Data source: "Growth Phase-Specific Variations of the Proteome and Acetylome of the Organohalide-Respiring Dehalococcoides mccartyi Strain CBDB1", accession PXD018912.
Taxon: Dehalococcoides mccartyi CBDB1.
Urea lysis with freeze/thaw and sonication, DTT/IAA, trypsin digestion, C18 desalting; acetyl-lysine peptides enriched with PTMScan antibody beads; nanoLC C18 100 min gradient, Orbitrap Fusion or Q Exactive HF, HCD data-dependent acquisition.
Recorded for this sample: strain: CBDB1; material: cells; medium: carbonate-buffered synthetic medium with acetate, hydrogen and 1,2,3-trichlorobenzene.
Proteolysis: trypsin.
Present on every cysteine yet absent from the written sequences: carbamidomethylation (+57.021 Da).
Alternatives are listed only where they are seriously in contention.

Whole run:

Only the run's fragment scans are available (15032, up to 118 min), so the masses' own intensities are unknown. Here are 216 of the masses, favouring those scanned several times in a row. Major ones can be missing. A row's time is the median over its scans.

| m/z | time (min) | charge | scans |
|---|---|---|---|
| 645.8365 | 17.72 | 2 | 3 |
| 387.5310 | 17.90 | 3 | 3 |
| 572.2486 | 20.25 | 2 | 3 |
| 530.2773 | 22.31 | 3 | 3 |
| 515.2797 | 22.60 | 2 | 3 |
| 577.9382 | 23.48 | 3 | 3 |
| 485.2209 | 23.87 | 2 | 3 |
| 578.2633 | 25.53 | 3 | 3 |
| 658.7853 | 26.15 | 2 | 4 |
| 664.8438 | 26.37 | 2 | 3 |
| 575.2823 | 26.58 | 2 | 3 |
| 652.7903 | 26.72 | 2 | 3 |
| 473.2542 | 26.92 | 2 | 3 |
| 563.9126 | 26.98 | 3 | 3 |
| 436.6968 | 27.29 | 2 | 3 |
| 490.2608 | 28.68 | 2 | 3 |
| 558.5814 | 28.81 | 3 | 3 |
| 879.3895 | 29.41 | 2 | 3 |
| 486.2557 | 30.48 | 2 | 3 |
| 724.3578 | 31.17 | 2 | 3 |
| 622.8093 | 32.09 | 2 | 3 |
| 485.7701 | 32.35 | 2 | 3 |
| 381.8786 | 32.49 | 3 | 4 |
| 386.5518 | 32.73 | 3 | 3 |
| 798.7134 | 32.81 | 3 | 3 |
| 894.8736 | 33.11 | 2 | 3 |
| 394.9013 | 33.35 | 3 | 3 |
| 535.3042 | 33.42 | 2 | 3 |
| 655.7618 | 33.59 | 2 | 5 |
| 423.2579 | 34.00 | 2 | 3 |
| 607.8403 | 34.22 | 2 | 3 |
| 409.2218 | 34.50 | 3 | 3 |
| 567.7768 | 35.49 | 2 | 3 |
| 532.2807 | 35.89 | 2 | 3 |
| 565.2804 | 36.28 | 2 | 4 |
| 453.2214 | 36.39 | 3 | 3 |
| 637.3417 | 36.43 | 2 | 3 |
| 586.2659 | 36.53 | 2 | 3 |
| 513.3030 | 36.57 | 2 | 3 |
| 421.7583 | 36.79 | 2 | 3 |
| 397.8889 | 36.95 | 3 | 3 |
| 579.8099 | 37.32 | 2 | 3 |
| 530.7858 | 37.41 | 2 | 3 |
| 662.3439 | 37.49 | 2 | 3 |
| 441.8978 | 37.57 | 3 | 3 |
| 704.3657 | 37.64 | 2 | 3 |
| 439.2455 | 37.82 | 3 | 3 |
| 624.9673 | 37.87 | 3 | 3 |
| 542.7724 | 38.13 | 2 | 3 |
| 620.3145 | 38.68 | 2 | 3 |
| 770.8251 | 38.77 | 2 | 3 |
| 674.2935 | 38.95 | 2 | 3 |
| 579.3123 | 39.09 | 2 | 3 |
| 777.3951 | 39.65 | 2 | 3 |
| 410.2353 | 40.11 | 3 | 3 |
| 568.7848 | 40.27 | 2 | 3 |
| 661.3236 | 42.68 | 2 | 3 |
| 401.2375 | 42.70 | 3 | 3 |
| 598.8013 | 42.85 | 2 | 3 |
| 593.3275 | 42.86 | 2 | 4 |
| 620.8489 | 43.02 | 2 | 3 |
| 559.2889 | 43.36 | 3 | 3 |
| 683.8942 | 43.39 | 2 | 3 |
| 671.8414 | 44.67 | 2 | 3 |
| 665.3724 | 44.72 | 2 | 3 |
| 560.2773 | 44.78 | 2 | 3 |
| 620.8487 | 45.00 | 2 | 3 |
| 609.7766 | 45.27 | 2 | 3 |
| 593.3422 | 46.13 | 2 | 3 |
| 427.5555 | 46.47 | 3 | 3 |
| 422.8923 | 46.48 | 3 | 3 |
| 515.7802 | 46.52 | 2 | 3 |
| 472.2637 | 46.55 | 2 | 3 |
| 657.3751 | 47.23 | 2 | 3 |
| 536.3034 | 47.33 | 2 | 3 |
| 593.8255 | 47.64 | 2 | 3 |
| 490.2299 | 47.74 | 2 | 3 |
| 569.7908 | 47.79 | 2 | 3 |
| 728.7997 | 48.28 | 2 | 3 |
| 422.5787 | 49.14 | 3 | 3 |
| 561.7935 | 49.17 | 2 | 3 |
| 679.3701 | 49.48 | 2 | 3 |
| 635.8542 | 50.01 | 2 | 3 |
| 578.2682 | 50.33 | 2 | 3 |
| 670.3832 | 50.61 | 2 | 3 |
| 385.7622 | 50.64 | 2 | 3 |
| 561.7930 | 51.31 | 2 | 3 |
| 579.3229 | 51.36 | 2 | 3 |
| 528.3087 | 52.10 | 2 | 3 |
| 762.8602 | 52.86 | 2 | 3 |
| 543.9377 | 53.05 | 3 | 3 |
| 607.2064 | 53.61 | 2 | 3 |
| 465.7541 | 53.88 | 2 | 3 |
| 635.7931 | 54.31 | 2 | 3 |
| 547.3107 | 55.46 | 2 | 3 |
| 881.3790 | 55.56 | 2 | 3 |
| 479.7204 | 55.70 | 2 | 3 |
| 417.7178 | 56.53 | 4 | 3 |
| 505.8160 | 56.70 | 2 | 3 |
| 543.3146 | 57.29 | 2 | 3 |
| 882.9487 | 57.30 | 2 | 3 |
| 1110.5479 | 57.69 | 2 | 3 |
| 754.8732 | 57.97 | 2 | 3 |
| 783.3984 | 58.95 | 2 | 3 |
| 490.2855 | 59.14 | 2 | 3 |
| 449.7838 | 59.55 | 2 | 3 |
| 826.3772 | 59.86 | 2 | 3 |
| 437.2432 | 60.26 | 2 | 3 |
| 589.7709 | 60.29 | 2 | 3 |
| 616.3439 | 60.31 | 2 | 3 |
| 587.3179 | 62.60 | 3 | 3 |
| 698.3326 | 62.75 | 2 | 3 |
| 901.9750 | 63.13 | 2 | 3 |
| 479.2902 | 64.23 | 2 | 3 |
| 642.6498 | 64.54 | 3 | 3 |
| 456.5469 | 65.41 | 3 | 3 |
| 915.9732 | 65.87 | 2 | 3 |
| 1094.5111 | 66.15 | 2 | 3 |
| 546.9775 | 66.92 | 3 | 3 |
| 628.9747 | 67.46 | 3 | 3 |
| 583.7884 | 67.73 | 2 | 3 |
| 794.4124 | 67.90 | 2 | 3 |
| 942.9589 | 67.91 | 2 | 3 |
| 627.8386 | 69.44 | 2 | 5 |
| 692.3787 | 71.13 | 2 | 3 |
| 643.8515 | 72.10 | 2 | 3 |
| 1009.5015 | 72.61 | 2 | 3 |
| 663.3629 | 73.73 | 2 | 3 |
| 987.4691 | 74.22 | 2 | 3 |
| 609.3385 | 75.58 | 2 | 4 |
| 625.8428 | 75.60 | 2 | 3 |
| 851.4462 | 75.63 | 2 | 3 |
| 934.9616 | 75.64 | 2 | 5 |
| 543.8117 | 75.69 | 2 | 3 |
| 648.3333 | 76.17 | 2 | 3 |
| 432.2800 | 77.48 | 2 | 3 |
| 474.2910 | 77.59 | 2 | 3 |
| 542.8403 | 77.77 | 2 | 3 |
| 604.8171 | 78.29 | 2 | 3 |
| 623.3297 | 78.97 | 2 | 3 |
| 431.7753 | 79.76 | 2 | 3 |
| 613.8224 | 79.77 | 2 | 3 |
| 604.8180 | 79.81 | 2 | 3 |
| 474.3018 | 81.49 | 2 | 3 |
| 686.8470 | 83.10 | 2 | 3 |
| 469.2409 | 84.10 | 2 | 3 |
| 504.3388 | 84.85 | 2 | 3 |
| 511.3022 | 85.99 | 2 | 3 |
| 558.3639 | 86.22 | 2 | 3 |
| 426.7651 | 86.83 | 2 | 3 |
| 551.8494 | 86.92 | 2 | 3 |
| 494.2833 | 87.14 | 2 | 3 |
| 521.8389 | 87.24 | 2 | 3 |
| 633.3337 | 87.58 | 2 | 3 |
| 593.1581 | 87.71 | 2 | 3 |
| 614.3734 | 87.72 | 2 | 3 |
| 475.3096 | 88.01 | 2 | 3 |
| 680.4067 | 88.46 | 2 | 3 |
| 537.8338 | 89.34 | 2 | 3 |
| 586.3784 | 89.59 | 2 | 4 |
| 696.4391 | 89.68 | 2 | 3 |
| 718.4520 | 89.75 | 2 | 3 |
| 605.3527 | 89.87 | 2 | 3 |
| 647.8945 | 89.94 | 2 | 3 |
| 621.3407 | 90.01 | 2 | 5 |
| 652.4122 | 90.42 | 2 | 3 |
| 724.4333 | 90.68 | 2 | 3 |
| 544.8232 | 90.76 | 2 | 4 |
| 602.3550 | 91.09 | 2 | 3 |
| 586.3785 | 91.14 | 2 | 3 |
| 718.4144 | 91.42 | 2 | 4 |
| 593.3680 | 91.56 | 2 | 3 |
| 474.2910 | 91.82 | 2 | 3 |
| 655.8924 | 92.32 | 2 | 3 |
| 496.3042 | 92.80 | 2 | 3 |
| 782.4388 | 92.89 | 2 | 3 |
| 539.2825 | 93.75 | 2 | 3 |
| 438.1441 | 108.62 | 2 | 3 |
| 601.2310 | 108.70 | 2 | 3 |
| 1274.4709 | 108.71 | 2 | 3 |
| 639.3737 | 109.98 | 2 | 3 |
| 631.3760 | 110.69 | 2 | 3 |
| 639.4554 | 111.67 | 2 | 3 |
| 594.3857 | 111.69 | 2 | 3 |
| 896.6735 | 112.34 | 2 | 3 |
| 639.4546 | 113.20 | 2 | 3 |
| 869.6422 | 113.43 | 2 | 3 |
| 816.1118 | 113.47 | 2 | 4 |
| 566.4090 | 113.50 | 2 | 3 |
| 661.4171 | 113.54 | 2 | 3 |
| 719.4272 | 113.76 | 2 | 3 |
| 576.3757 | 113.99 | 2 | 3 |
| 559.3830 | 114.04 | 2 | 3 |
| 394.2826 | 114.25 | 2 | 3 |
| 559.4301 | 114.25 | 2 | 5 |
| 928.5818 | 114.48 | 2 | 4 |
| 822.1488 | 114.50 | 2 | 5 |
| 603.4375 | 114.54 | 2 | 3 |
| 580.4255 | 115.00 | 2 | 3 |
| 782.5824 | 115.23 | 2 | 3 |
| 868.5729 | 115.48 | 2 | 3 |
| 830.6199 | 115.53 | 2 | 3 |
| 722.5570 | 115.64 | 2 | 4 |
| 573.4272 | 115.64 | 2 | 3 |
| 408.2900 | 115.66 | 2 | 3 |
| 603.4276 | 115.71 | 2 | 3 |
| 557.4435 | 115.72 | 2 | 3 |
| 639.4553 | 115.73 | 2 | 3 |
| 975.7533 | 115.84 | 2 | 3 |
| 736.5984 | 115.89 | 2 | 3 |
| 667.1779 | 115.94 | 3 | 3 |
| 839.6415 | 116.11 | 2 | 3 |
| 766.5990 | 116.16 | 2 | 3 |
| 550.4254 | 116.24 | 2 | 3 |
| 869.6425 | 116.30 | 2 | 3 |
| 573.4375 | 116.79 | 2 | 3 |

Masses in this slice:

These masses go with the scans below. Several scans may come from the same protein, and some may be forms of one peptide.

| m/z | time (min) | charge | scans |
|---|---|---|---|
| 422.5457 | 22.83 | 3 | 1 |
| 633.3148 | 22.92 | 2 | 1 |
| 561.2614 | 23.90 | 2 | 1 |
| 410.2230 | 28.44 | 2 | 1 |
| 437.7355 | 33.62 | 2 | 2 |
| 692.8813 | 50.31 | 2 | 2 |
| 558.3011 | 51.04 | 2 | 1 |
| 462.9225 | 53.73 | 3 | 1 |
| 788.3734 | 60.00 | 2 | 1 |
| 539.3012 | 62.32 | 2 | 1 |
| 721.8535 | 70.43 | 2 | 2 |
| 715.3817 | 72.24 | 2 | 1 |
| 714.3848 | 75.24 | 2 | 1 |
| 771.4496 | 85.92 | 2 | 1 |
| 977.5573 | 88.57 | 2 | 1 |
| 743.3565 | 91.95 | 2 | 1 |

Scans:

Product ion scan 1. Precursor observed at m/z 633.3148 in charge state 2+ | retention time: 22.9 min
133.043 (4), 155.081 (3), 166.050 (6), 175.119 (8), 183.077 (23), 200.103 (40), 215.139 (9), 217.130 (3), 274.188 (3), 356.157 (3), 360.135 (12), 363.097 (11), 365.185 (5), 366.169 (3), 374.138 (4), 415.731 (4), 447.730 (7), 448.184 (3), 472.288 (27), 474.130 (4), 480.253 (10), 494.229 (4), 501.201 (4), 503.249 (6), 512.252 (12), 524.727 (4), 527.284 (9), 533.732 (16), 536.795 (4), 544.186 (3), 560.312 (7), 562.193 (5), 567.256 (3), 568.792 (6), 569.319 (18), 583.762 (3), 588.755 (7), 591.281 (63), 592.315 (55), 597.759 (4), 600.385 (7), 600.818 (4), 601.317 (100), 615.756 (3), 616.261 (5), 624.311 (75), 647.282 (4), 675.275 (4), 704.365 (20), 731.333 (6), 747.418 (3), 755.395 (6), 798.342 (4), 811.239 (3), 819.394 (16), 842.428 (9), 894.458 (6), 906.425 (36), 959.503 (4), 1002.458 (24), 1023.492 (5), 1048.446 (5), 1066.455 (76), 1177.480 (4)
Proposed peptides:
1. ELEM[+15.9949]M[+15.9949]KPTVR 99%
Interpreted peaks: {"175.119": "y1", "215.139": "a2", "274.188": "y2", "415.731": "y7-CH4SO++", "447.730": "y7++", "472.288": "y4", "480.253": "y8-CH4SO++", "501.201": "b4-H2O", "503.249": "y8-H2O++", "512.252": "y8++", "536.795": "y9-CH4SO++", "568.792": "y9++", "600.385": "y5", "601.317": "p-CH4SO++", "624.311": "p-H2O++", "747.418": "y6", "894.458": "y7", "959.503": "y8-CH4SO", "1023.492": "y8"}
Further peaks fit a co-eluting peptide: AQCSDLPEM[+15.9949]AK (2+), giving b2 200.103, b3 360.135, y3 365.185, y4 494.229, b5 562.193, y5 591.281, b6 675.275, y6 704.365, y7 819.394, y8 906.425, y9 1066.455

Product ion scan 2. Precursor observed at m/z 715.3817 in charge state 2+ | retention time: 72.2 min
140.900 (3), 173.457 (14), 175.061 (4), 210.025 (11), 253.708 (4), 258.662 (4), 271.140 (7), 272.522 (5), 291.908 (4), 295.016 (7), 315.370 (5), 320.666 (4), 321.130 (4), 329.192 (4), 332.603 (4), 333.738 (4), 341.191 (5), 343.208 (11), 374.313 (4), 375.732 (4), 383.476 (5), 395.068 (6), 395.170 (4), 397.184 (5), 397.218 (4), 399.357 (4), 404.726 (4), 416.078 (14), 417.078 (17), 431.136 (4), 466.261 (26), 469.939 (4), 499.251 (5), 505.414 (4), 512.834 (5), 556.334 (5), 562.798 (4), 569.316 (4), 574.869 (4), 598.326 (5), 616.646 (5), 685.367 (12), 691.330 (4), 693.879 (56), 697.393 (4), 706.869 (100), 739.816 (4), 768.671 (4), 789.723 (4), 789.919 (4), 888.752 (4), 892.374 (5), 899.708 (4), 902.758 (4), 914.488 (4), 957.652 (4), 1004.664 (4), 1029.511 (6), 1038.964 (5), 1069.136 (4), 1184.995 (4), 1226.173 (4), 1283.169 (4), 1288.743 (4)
Proposed peptides:
1. [+43.0058]-QVIDVFEGRPAR 90%
Interpreted peaks: {"271.140": "b2", "343.208": "y3", "466.261": "y8++", "499.251": "b4", "556.334": "y5", "598.326": "b5", "685.367": "y6", "706.869": "p-NH3++", "914.488": "y8-NH3", "1029.511": "y9-NH3"}

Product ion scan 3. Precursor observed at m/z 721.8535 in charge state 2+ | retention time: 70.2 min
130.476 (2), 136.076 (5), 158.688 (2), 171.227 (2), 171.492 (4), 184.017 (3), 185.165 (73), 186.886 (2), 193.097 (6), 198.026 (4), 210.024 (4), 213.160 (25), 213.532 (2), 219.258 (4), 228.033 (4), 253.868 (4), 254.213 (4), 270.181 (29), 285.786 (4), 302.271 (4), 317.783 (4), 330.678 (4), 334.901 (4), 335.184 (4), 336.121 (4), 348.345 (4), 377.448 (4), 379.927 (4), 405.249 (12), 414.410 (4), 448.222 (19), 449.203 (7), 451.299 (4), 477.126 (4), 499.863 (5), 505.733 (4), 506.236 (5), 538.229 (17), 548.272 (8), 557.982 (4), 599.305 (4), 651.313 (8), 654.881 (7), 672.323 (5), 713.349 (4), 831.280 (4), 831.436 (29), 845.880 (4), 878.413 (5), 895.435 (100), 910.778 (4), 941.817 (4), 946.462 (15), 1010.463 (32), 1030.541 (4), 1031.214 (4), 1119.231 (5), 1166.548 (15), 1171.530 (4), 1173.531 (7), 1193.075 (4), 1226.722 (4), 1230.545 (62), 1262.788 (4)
Proposed peptides:
1. VIGYDPFISM[+15.9949]ER 99%
Interpreted peaks: {"136.076": "imm(Y)", "185.165": "a2", "213.160": "b2", "270.181": "b3", "336.121": "internal GYD", "448.222": "y7++", "449.203": "internal IGYD", "505.733": "y8++", "506.236": "y8++ isotope", "538.229": "y4", "548.272": "b5", "651.313": "y5", "672.323": "y11++", "831.436": "y7-CH4SO", "878.413": "y7-NH3", "895.435": "y7", "946.462": "y8-CH4SO", "1010.463": "y8", "1166.548": "y10-CH4SO", "1173.531": "y9", "1230.545": "y10"}

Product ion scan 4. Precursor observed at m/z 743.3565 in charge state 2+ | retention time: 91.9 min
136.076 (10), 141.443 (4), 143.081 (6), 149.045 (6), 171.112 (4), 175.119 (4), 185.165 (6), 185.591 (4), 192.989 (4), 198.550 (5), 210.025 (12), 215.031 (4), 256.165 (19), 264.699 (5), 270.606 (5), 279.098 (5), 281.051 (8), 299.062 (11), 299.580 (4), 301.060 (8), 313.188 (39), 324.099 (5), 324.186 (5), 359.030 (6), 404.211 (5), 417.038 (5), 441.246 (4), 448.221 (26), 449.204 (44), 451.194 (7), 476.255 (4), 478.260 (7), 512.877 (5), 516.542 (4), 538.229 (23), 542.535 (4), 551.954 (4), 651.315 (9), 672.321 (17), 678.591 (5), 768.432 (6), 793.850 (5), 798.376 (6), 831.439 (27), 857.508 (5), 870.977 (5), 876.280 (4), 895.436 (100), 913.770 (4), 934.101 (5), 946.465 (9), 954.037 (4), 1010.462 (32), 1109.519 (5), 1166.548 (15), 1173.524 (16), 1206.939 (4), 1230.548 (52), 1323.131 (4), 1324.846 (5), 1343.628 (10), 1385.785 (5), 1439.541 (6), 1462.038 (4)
Against scan 3, this peptide measures about 43.01 Da heavier. The peaks in common include scan 3's y4, y5, y7, y7++, y8, y9, y10 and y11++. Shifted by that mass: that scan's b2 to 256.165, b3 to 313.188.
Proposed peptides:
1. [+43.0058]-VIGYDPFISM[+15.9949]ER 85%
2. something unlisted 15%
Interpreted peaks: {"136.076": "imm(Y)", "143.081": "b1", "171.112": "internal IG", "175.119": "y1", "256.165": "b2", "279.098": "internal YD", "313.188": "b3", "448.221": "y7++", "449.204": "internal IGYD", "451.194": "y3", "476.255": "b4", "538.229": "y4", "651.315": "y5", "672.321": "y11++", "798.376": "y6", "831.439": "y7-CH4SO", "895.436": "y7", "946.465": "y8-CH4SO", "1010.462": "y8", "1166.548": "y10-CH4SO", "1173.524": "y9", "1230.548": "y10", "1343.628": "y11"}

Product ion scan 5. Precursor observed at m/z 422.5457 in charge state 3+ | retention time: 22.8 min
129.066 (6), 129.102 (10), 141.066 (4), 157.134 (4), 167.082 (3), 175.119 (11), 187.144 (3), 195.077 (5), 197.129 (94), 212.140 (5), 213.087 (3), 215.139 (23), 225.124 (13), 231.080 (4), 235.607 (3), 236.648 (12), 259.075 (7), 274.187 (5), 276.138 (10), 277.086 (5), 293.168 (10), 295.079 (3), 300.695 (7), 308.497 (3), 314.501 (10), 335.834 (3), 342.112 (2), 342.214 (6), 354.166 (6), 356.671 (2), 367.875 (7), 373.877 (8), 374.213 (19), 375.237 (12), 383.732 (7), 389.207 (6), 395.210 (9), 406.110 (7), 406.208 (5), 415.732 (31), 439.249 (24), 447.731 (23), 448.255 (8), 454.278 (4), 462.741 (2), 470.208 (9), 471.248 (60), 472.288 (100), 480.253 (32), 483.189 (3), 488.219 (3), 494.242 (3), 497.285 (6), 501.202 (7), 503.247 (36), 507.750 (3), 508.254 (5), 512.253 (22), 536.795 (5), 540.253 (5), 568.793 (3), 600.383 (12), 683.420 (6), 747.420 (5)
Same neutral mass as scan 1, in a different charge state and at about the same time. Recurring here: scan 1's y1, y2, y4, y5, y6, y7++, y8++ and y9++.
Proposed peptides:
1. ELEM[+15.9949]M[+15.9949]KPTVR 99%
Interpreted peaks: {"175.119": "y1", "215.139": "a2", "225.124": "b2-H2O", "236.648": "y4++", "259.075": "internal EM[+15.9949]-H2O", "274.187": "y2", "276.138": "internal M[+15.9949]K", "277.086": "internal EM[+15.9949]", "295.079": "internal M[+15.9949]M[+15.9949]", "300.695": "y5++", "342.214": "y6-CH4SO++", "354.166": "b3-H2O", "374.213": "y6++", "375.237": "y3", "415.732": "y7-CH4SO++", "447.731": "y7++", "454.278": "y4-H2O", "472.288": "y4", "480.253": "y8-CH4SO++", "501.202": "b4-H2O", "503.247": "y8-H2O++", "512.253": "y8++", "536.795": "y9-CH4SO++", "568.793": "y9++", "600.383": "y5", "683.420": "y6-CH4SO", "747.420": "y6"}

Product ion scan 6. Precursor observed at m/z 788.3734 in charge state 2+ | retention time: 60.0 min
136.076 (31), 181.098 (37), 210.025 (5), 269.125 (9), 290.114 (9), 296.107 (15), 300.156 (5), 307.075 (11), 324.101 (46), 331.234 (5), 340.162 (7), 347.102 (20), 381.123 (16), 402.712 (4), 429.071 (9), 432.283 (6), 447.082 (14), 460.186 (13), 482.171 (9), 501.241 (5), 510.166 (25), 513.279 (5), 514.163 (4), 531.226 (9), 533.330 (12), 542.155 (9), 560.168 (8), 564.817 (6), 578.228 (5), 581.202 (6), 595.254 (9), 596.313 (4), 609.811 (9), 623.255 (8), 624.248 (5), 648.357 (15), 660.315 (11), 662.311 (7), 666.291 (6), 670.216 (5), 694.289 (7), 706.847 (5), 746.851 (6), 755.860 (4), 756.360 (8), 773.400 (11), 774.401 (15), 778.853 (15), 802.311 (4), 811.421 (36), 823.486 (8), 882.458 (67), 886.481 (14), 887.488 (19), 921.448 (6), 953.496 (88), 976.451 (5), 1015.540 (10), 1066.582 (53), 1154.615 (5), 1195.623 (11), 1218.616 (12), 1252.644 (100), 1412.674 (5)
Proposed peptides:
1. YCGELAAYDTTALK 99%
Interpreted peaks: {"136.076": "imm(Y)", "296.107": "a2", "300.156": "internal GEL", "324.101": "b2", "331.234": "y3", "347.102": "internal CGE", "381.123": "b3", "432.283": "y4", "460.186": "internal CGEL", "482.171": "a4", "510.166": "b4", "533.330": "y5", "595.254": "a5", "623.255": "b5", "648.357": "y6", "666.291": "a6", "694.289": "b6", "706.847": "y13++", "811.421": "y7", "882.458": "y8", "953.496": "y9", "1066.582": "y10", "1195.623": "y11", "1252.644": "y12", "1412.674": "y13"}

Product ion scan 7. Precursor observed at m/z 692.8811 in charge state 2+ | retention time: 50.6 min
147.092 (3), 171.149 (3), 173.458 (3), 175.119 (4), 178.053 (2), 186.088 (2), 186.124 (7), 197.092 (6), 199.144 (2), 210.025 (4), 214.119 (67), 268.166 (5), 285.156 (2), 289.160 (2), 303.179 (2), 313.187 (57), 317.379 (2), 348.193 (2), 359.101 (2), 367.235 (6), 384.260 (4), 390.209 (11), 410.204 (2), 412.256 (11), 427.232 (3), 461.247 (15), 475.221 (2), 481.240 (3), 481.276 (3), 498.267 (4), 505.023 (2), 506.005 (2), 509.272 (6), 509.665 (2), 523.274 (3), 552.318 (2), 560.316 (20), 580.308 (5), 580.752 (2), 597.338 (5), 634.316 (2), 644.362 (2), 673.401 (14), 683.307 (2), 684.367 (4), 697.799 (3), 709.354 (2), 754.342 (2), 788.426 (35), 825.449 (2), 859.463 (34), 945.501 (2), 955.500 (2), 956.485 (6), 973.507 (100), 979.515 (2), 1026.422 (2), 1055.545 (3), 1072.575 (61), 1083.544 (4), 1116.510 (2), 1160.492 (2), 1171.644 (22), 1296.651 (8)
Proposed peptides:
1. VNVVNADIVASQR 99%
Interpreted peaks: {"171.149": "internal VV-CO", "175.119": "y1", "186.088": "internal NA", "186.124": "a2", "197.092": "b2-NH3", "199.144": "internal VV", "214.119": "b2", "285.156": "internal VNA", "303.179": "y2", "313.187": "b3", "384.260": "a4", "390.209": "y3", "412.256": "b4", "427.232": "internal NVVN", "461.247": "y4", "509.272": "b5-NH3", "560.316": "y5", "580.308": "b6-NH3", "597.338": "b6", "673.401": "y6", "684.367": "p-NH3++", "788.426": "y7", "825.449": "b8", "859.463": "y8", "955.500": "y9-H2O", "956.485": "y9-NH3", "973.507": "y9", "1055.545": "y10-NH3", "1072.575": "y10", "1171.644": "y11"}

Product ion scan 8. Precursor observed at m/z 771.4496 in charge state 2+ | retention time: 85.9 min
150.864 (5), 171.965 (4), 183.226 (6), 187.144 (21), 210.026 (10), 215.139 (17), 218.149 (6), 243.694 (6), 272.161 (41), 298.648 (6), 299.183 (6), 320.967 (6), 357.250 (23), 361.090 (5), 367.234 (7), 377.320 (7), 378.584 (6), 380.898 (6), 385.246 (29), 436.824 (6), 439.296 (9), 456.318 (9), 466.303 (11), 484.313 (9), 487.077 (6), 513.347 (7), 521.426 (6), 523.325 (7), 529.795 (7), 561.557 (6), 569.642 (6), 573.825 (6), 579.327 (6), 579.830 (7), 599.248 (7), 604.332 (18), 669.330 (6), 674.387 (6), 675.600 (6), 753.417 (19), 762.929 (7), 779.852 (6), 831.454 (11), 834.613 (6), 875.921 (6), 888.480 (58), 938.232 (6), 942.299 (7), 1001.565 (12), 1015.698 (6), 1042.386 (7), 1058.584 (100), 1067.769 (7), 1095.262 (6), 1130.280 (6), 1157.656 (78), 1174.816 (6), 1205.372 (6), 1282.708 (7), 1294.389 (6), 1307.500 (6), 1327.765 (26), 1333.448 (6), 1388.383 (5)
Proposed peptides:
1. TLGIVGLGNIGSEIAK 99%
Interpreted peaks: {"187.144": "a2", "215.139": "b2", "218.149": "y2", "272.161": "b3", "357.250": "a4", "367.234": "b4-H2O", "385.246": "b4", "456.318": "a5", "466.303": "b5-H2O", "484.313": "b5", "523.325": "b6-H2O", "529.795": "y11++", "579.327": "y12++", "579.830": "y12++ isotope", "604.332": "y6", "762.929": "p-NH3++", "831.454": "y8", "888.480": "y9", "1001.565": "y10", "1058.584": "y11", "1157.656": "y12", "1327.765": "y14"}

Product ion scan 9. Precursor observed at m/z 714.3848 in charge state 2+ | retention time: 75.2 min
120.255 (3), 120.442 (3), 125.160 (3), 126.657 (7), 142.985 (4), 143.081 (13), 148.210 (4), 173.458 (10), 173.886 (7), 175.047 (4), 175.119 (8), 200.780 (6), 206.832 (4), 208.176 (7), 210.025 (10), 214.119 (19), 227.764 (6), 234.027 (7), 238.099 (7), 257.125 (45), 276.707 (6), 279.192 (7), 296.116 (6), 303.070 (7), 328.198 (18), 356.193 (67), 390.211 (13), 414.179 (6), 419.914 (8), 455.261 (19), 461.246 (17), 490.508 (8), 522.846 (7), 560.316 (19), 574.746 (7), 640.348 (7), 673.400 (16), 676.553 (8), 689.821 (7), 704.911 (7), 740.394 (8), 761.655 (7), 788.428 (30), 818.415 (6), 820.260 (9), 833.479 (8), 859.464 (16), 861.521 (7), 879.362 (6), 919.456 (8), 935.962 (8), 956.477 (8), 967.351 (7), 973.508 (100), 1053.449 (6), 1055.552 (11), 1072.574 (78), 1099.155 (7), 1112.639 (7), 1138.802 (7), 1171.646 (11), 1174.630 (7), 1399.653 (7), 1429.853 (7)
Relative to scan 7, this peptide measures about 43.01 Da heavier. Shared peaks include that scan's y4, y5, y6, y7, y8, y9, y10 and y11. Shifted by that mass: that scan's b2 to 257.125, b3 to 356.193, b4 to 455.261, b6 to 640.348.
Proposed peptides:
1. [+43.0058]-VNVVNADIVASQR 90%
Interpreted peaks: {"143.081": "b1", "175.119": "y1", "214.119": "internal NV", "257.125": "b2", "328.198": "a3", "356.193": "b3", "390.211": "y3", "455.261": "b4", "461.246": "y4", "560.316": "y5", "640.348": "b6", "673.400": "y6", "788.428": "y7", "859.464": "y8", "956.477": "y9-NH3", "973.508": "y9", "1055.552": "y10-NH3", "1072.574": "y10", "1171.646": "y11"}

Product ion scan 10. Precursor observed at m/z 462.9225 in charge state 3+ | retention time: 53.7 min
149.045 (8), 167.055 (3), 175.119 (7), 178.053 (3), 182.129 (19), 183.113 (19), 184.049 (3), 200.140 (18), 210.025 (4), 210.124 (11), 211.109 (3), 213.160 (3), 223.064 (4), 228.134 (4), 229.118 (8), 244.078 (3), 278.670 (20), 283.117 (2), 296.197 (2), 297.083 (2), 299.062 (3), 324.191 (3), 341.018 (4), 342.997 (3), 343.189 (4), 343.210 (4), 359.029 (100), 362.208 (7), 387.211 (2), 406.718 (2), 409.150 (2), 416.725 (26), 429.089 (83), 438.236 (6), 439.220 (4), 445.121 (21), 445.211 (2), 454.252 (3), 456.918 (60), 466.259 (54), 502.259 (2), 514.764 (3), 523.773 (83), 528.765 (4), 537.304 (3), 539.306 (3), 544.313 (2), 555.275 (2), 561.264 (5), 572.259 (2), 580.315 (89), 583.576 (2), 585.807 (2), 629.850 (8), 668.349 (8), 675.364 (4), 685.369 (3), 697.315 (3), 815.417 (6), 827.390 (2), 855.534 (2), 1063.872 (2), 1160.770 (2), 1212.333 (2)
Relative to scan 2, the neutral mass is about 43.00 Da lighter. Shared peaks include scan 2's y3, y6 and y8++. Moved by the same mass: that scan's b2 to 228.134.
Proposed peptides:
1. QVIDVFEGRPAR 99%
Interpreted peaks: {"175.119": "y1", "200.140": "a2", "210.124": "b2-H2O", "211.109": "b2-NH3", "213.160": "internal VI", "228.134": "b2", "229.118": "internal ID", "278.670": "y5++", "324.191": "b3-NH3", "343.189": "y6++", "343.210": "y3", "387.211": "y10+++", "416.725": "y7++", "438.236": "b4-H2O", "439.220": "b4-NH3", "456.918": "p-H2O+++", "466.259": "y8++", "514.764": "y9-H2O++", "523.773": "y9++", "537.304": "b5-H2O", "539.306": "y5-NH3", "580.315": "y10++", "629.850": "y11++", "668.349": "y6-NH3", "685.369": "y6", "815.417": "y7-NH3"}

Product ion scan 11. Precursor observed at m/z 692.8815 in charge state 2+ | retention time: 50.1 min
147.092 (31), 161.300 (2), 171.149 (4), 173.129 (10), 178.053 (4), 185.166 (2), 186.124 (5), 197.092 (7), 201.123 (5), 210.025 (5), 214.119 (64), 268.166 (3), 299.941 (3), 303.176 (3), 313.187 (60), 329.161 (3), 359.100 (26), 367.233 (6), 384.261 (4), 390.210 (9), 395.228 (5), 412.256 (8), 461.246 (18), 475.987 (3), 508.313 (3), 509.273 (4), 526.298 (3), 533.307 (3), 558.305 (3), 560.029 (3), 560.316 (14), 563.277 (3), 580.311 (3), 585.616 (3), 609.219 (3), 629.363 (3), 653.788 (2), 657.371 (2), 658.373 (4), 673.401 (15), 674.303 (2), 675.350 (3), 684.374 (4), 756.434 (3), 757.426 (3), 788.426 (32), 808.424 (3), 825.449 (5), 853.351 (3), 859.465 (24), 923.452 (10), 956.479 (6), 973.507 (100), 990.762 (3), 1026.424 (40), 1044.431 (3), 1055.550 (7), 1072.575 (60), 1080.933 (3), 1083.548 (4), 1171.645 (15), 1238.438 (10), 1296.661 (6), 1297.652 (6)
The same precursor as scan 7. The peaks in common include that scan's y4, y5, y6, y7, y8, y9, y10 and y11.
Proposed peptides:
1. VNVVNADIVASQR 99%
Interpreted peaks: {"186.124": "a2", "197.092": "b2-NH3", "214.119": "b2", "303.176": "y2", "313.187": "b3", "384.261": "a4", "390.210": "y3", "395.228": "b4-NH3", "412.256": "b4", "461.246": "y4", "509.273": "b5-NH3", "526.298": "b5", "560.316": "y5", "580.311": "b6-NH3", "673.401": "y6", "684.374": "p-NH3++", "788.426": "y7", "808.424": "b8-NH3", "825.449": "b8", "859.465": "y8", "956.479": "y9-NH3", "973.507": "y9", "1055.550": "y10-NH3", "1072.575": "y10", "1171.645": "y11"}

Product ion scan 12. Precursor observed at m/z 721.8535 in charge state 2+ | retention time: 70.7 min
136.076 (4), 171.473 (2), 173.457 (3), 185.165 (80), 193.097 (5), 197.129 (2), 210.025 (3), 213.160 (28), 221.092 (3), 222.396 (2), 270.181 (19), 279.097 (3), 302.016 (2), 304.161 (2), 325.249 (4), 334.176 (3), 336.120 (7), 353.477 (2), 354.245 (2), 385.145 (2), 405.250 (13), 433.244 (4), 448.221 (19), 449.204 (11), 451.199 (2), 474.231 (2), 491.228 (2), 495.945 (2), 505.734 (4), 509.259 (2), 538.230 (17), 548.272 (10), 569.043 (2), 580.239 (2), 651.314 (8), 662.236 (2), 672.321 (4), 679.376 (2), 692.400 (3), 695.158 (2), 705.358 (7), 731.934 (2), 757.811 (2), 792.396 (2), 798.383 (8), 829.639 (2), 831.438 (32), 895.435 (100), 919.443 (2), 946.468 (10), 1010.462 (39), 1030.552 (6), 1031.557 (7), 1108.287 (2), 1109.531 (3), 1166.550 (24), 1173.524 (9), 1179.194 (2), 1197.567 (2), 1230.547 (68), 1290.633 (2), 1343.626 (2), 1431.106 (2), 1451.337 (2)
Same precursor as scan 3. Recurring here: that scan's y5, y7, y7++, y8, y8++, y9, y10 and y11++.
Proposed peptides:
1. VIGYDPFISM[+15.9949]ER 99%
Interpreted peaks: {"136.076": "imm(Y)", "185.165": "a2", "193.097": "internal GY-CO", "213.160": "b2", "221.092": "internal GY", "270.181": "b3", "279.097": "internal YD", "304.161": "y2", "334.176": "internal IGY", "336.120": "internal GYD", "405.250": "a4", "433.244": "b4", "448.221": "y7++", "449.204": "internal IGYD", "451.199": "y3", "474.231": "y4-CH4SO", "505.734": "y8++", "538.230": "y4", "548.272": "b5", "651.314": "y5", "672.321": "y11++", "792.396": "b7", "798.383": "y6", "831.438": "y7-CH4SO", "895.435": "y7", "946.468": "y8-CH4SO", "1010.462": "y8", "1109.531": "y9-CH4SO", "1166.550": "y10-CH4SO", "1173.524": "y9", "1230.547": "y10", "1343.626": "y11"}

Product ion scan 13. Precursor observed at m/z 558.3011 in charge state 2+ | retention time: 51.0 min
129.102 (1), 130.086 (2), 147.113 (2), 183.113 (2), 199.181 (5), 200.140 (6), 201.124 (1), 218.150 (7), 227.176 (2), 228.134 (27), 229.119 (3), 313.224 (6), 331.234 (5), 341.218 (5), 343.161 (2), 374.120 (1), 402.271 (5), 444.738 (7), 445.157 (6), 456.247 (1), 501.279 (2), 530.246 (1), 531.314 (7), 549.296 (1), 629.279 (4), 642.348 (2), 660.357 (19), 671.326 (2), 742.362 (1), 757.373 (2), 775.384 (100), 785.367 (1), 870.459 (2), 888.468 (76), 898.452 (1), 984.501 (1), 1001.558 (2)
Proposed peptides:
1. GGIIDEEALAK 99%
Interpreted peaks: {"129.102": "y1-H2O", "130.086": "y1-NH3", "147.113": "y1", "199.181": "internal II-CO", "200.140": "a3", "201.124": "y2-NH3", "218.150": "y2", "227.176": "internal II", "228.134": "b3", "229.119": "internal ID", "313.224": "y3-H2O", "331.234": "y3", "341.218": "b4", "374.120": "internal DEE", "402.271": "y4", "444.738": "y8++", "445.157": "internal DEEA", "456.247": "b5", "501.279": "y9++", "531.314": "y5", "549.296": "p-H2O++", "642.348": "y6-H2O", "660.357": "y6", "757.373": "y7-H2O", "775.384": "y7", "785.367": "b8", "870.459": "y8-H2O", "888.468": "y8", "898.452": "b9", "1001.558": "y9"}

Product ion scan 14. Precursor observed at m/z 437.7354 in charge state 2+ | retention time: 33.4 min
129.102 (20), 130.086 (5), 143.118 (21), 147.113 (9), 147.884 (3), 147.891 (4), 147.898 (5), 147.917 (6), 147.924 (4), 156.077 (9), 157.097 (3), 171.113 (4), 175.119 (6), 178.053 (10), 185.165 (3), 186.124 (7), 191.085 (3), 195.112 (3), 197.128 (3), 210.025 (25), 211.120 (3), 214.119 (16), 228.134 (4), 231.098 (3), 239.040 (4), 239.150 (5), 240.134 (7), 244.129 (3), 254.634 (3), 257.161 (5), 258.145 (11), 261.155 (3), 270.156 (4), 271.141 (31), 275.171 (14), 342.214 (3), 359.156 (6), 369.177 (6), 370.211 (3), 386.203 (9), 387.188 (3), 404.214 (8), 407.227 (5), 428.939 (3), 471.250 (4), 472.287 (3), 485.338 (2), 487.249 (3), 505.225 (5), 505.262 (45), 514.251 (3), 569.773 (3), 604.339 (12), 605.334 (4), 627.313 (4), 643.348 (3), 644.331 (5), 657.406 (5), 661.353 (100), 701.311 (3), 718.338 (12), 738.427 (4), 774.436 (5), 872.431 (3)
Proposed peptides:
1. [+43.0058]-GLGVTEQK 90%
Interpreted peaks: {"129.102": "y1-H2O", "130.086": "y1-NH3", "143.118": "internal LG-CO", "147.113": "y1", "157.097": "internal GV", "171.113": "internal LG", "186.124": "a2", "214.119": "b2", "231.098": "internal TE", "244.129": "y4-H2O++", "257.161": "y2-H2O", "258.145": "y2-NH3", "271.141": "b3", "275.171": "y2", "342.214": "a4", "359.156": "internal TEQ", "370.211": "b4", "386.203": "y3-H2O", "387.188": "y3-NH3", "404.214": "y3", "487.249": "y4-H2O", "505.262": "y4", "643.348": "y6-H2O", "644.331": "y6-NH3", "661.353": "y6", "774.436": "y7"}

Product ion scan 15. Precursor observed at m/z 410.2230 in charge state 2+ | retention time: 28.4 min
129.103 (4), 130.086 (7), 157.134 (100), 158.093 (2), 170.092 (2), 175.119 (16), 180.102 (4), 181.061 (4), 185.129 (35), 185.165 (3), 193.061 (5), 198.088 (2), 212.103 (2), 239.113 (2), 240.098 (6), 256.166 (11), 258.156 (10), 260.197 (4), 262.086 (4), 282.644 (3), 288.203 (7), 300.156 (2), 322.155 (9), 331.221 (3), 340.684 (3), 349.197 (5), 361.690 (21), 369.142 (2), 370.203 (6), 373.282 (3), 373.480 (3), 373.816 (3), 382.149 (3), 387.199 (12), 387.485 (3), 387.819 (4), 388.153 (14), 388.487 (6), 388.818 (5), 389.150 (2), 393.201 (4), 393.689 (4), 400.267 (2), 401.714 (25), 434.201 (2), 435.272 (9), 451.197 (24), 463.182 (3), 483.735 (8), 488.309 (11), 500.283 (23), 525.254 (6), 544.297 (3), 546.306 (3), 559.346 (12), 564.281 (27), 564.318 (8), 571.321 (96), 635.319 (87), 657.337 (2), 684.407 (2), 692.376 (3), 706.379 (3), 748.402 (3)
Proposed peptides:
1. ALALEM[+15.9949]R 99%
Interpreted peaks: {"157.134": "a2", "158.093": "y1-NH3", "175.119": "y1", "185.129": "b2", "256.166": "b3", "258.156": "y2-CH4SO", "282.644": "y4++", "322.155": "y2", "387.199": "y3-CH4SO", "401.714": "p-NH3++", "451.197": "y3", "500.283": "y4-CH4SO", "564.281": "y4", "571.321": "y5-CH4SO", "635.319": "y5", "684.407": "y6-CH4SO", "748.402": "y6"}

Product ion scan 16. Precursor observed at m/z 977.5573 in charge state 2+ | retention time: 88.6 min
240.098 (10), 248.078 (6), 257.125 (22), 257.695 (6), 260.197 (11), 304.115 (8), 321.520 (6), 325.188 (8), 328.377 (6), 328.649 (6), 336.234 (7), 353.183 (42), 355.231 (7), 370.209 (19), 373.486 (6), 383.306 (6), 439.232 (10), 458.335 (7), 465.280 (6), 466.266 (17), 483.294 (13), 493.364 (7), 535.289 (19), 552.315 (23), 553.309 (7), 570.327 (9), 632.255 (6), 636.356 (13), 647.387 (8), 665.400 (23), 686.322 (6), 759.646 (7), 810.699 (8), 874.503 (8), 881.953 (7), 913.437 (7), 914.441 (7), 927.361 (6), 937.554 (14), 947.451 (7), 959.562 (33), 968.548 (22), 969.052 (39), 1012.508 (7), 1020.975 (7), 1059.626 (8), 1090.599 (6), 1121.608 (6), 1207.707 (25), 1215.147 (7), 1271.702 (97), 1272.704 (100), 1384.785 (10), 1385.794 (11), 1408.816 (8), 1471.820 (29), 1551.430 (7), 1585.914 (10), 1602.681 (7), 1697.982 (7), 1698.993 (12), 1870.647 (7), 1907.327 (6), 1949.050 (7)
Proposed peptides:
1. QQLLSLPDVQM[+15.9949]VQVVKI 99%
Interpreted peaks: {"240.098": "b2-NH3", "257.125": "b2", "260.197": "y2", "353.183": "b3-NH3", "370.209": "b3", "458.335": "y4", "465.280": "b4-H2O", "466.266": "b4-NH3", "483.294": "b4", "552.315": "b5-H2O", "570.327": "b5", "636.356": "y11++", "665.400": "b6-H2O", "686.322": "internal PDVQM[+15.9949]V", "968.548": "p-H2O++", "969.052": "p-NH3++", "1059.626": "y9", "1207.707": "y11-CH4SO", "1271.702": "y11", "1272.704": "y11 isotope", "1384.785": "y12", "1385.794": "y12 isotope", "1471.820": "y13", "1697.982": "y15", "1698.993": "y15 isotope"}

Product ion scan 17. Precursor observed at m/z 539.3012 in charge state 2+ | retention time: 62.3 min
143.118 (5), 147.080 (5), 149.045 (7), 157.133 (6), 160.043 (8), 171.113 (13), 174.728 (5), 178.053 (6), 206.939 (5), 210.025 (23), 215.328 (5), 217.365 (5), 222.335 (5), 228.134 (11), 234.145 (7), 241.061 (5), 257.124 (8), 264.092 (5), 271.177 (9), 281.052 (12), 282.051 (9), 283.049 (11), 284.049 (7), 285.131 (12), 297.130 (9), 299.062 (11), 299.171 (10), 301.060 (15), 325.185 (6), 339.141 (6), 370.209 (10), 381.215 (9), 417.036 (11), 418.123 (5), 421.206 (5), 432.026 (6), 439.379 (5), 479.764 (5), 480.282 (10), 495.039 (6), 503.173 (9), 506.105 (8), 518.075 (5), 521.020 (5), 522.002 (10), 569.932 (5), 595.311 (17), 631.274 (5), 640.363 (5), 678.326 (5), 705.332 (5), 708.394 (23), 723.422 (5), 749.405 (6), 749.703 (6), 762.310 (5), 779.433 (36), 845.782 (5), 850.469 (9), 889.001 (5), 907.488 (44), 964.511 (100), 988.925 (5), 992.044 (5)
Proposed peptides:
1. IGGAAIDVFSK 99%
Interpreted peaks: {"143.118": "a2", "171.113": "b2", "228.134": "b3", "234.145": "y2", "257.124": "internal GGAA", "271.177": "a4", "299.171": "b4", "370.209": "b5", "381.215": "y3", "480.282": "y4", "595.311": "y5", "708.394": "y6", "779.433": "y7", "850.469": "y8", "907.488": "y9", "964.511": "y10"}

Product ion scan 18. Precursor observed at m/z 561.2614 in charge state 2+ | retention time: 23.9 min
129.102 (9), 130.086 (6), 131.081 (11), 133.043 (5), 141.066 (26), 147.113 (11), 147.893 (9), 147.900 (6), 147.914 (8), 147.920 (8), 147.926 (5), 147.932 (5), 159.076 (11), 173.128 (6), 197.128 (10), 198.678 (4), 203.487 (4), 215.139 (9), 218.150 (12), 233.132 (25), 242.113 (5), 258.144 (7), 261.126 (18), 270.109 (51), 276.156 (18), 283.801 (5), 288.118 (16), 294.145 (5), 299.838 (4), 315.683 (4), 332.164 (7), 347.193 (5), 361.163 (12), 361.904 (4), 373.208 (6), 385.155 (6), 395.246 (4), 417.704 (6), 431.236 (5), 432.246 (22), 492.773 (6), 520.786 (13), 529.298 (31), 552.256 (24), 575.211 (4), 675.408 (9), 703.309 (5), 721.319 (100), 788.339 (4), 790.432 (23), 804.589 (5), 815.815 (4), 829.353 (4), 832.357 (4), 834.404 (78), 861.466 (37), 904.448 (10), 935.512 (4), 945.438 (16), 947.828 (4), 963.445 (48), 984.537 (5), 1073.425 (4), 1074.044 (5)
Proposed peptides:
1. GTEICEGVEK 99%
Interpreted peaks: {"129.102": "y1-H2O", "130.086": "y1-NH3", "131.081": "a2", "133.043": "imm(C(cam))", "141.066": "b2-H2O", "147.113": "y1", "159.076": "b2", "258.144": "y2-H2O", "270.109": "b3-H2O", "276.156": "y2", "288.118": "b3", "361.163": "y6++", "417.704": "y7++", "432.246": "y4", "552.256": "p-H2O++", "703.309": "y6-H2O", "721.319": "y6", "834.404": "y7", "945.438": "y8-H2O", "963.445": "y8"}

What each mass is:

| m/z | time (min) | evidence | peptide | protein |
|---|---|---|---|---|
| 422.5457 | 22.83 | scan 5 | ELEM[+15.9949]M[+15.9949]KPTVR | serA |
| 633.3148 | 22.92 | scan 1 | ELEM[+15.9949]M[+15.9949]KPTVR | serA |
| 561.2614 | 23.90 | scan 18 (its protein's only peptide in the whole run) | GTEICEGVEK | DNA-binding protein (A0A1S7AV83) (rests on one peptide) |
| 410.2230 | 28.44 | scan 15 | ALALEM[+15.9949]R | serA |
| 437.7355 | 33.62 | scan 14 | [+43.0058]-GLGVTEQK | serA |
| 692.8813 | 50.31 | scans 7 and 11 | VNVVNADIVASQR | serA |
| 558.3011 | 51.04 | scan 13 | GGIIDEEALAK | serA |
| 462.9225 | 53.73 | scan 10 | QVIDVFEGRPAR | serA |
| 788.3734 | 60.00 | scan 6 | YCGELAAYDTTALK | serA |
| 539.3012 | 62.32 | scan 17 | IGGAAIDVFSK | serA |
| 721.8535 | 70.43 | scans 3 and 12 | VIGYDPFISM[+15.9949]ER | serA |
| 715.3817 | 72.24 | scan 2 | [+43.0058]-QVIDVFEGRPAR | serA |
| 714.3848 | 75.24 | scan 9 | [+43.0058]-VNVVNADIVASQR | serA |
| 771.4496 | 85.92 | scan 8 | TLGIVGLGNIGSEIAK | serA |
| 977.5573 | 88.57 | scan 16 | QQLLSLPDVQM[+15.9949]VQVVKI | serA |
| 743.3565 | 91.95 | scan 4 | [+43.0058]-VIGYDPFISM[+15.9949]ER | serA |

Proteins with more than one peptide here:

- Scans 1, 2, 3, 4, 5, 6, 7, 8, 9, 10, 11, 12, 13, 14, 15, 16 and 17: 11 peptides of D-3-phosphoglycerate dehydrogenase (serA, A0A916KM34). These scans cover residues 141-156, 158-176, 215-224, 231-241, 248-258, 296-307, 352-365, 381-401 and 510-526 of its 526 residues.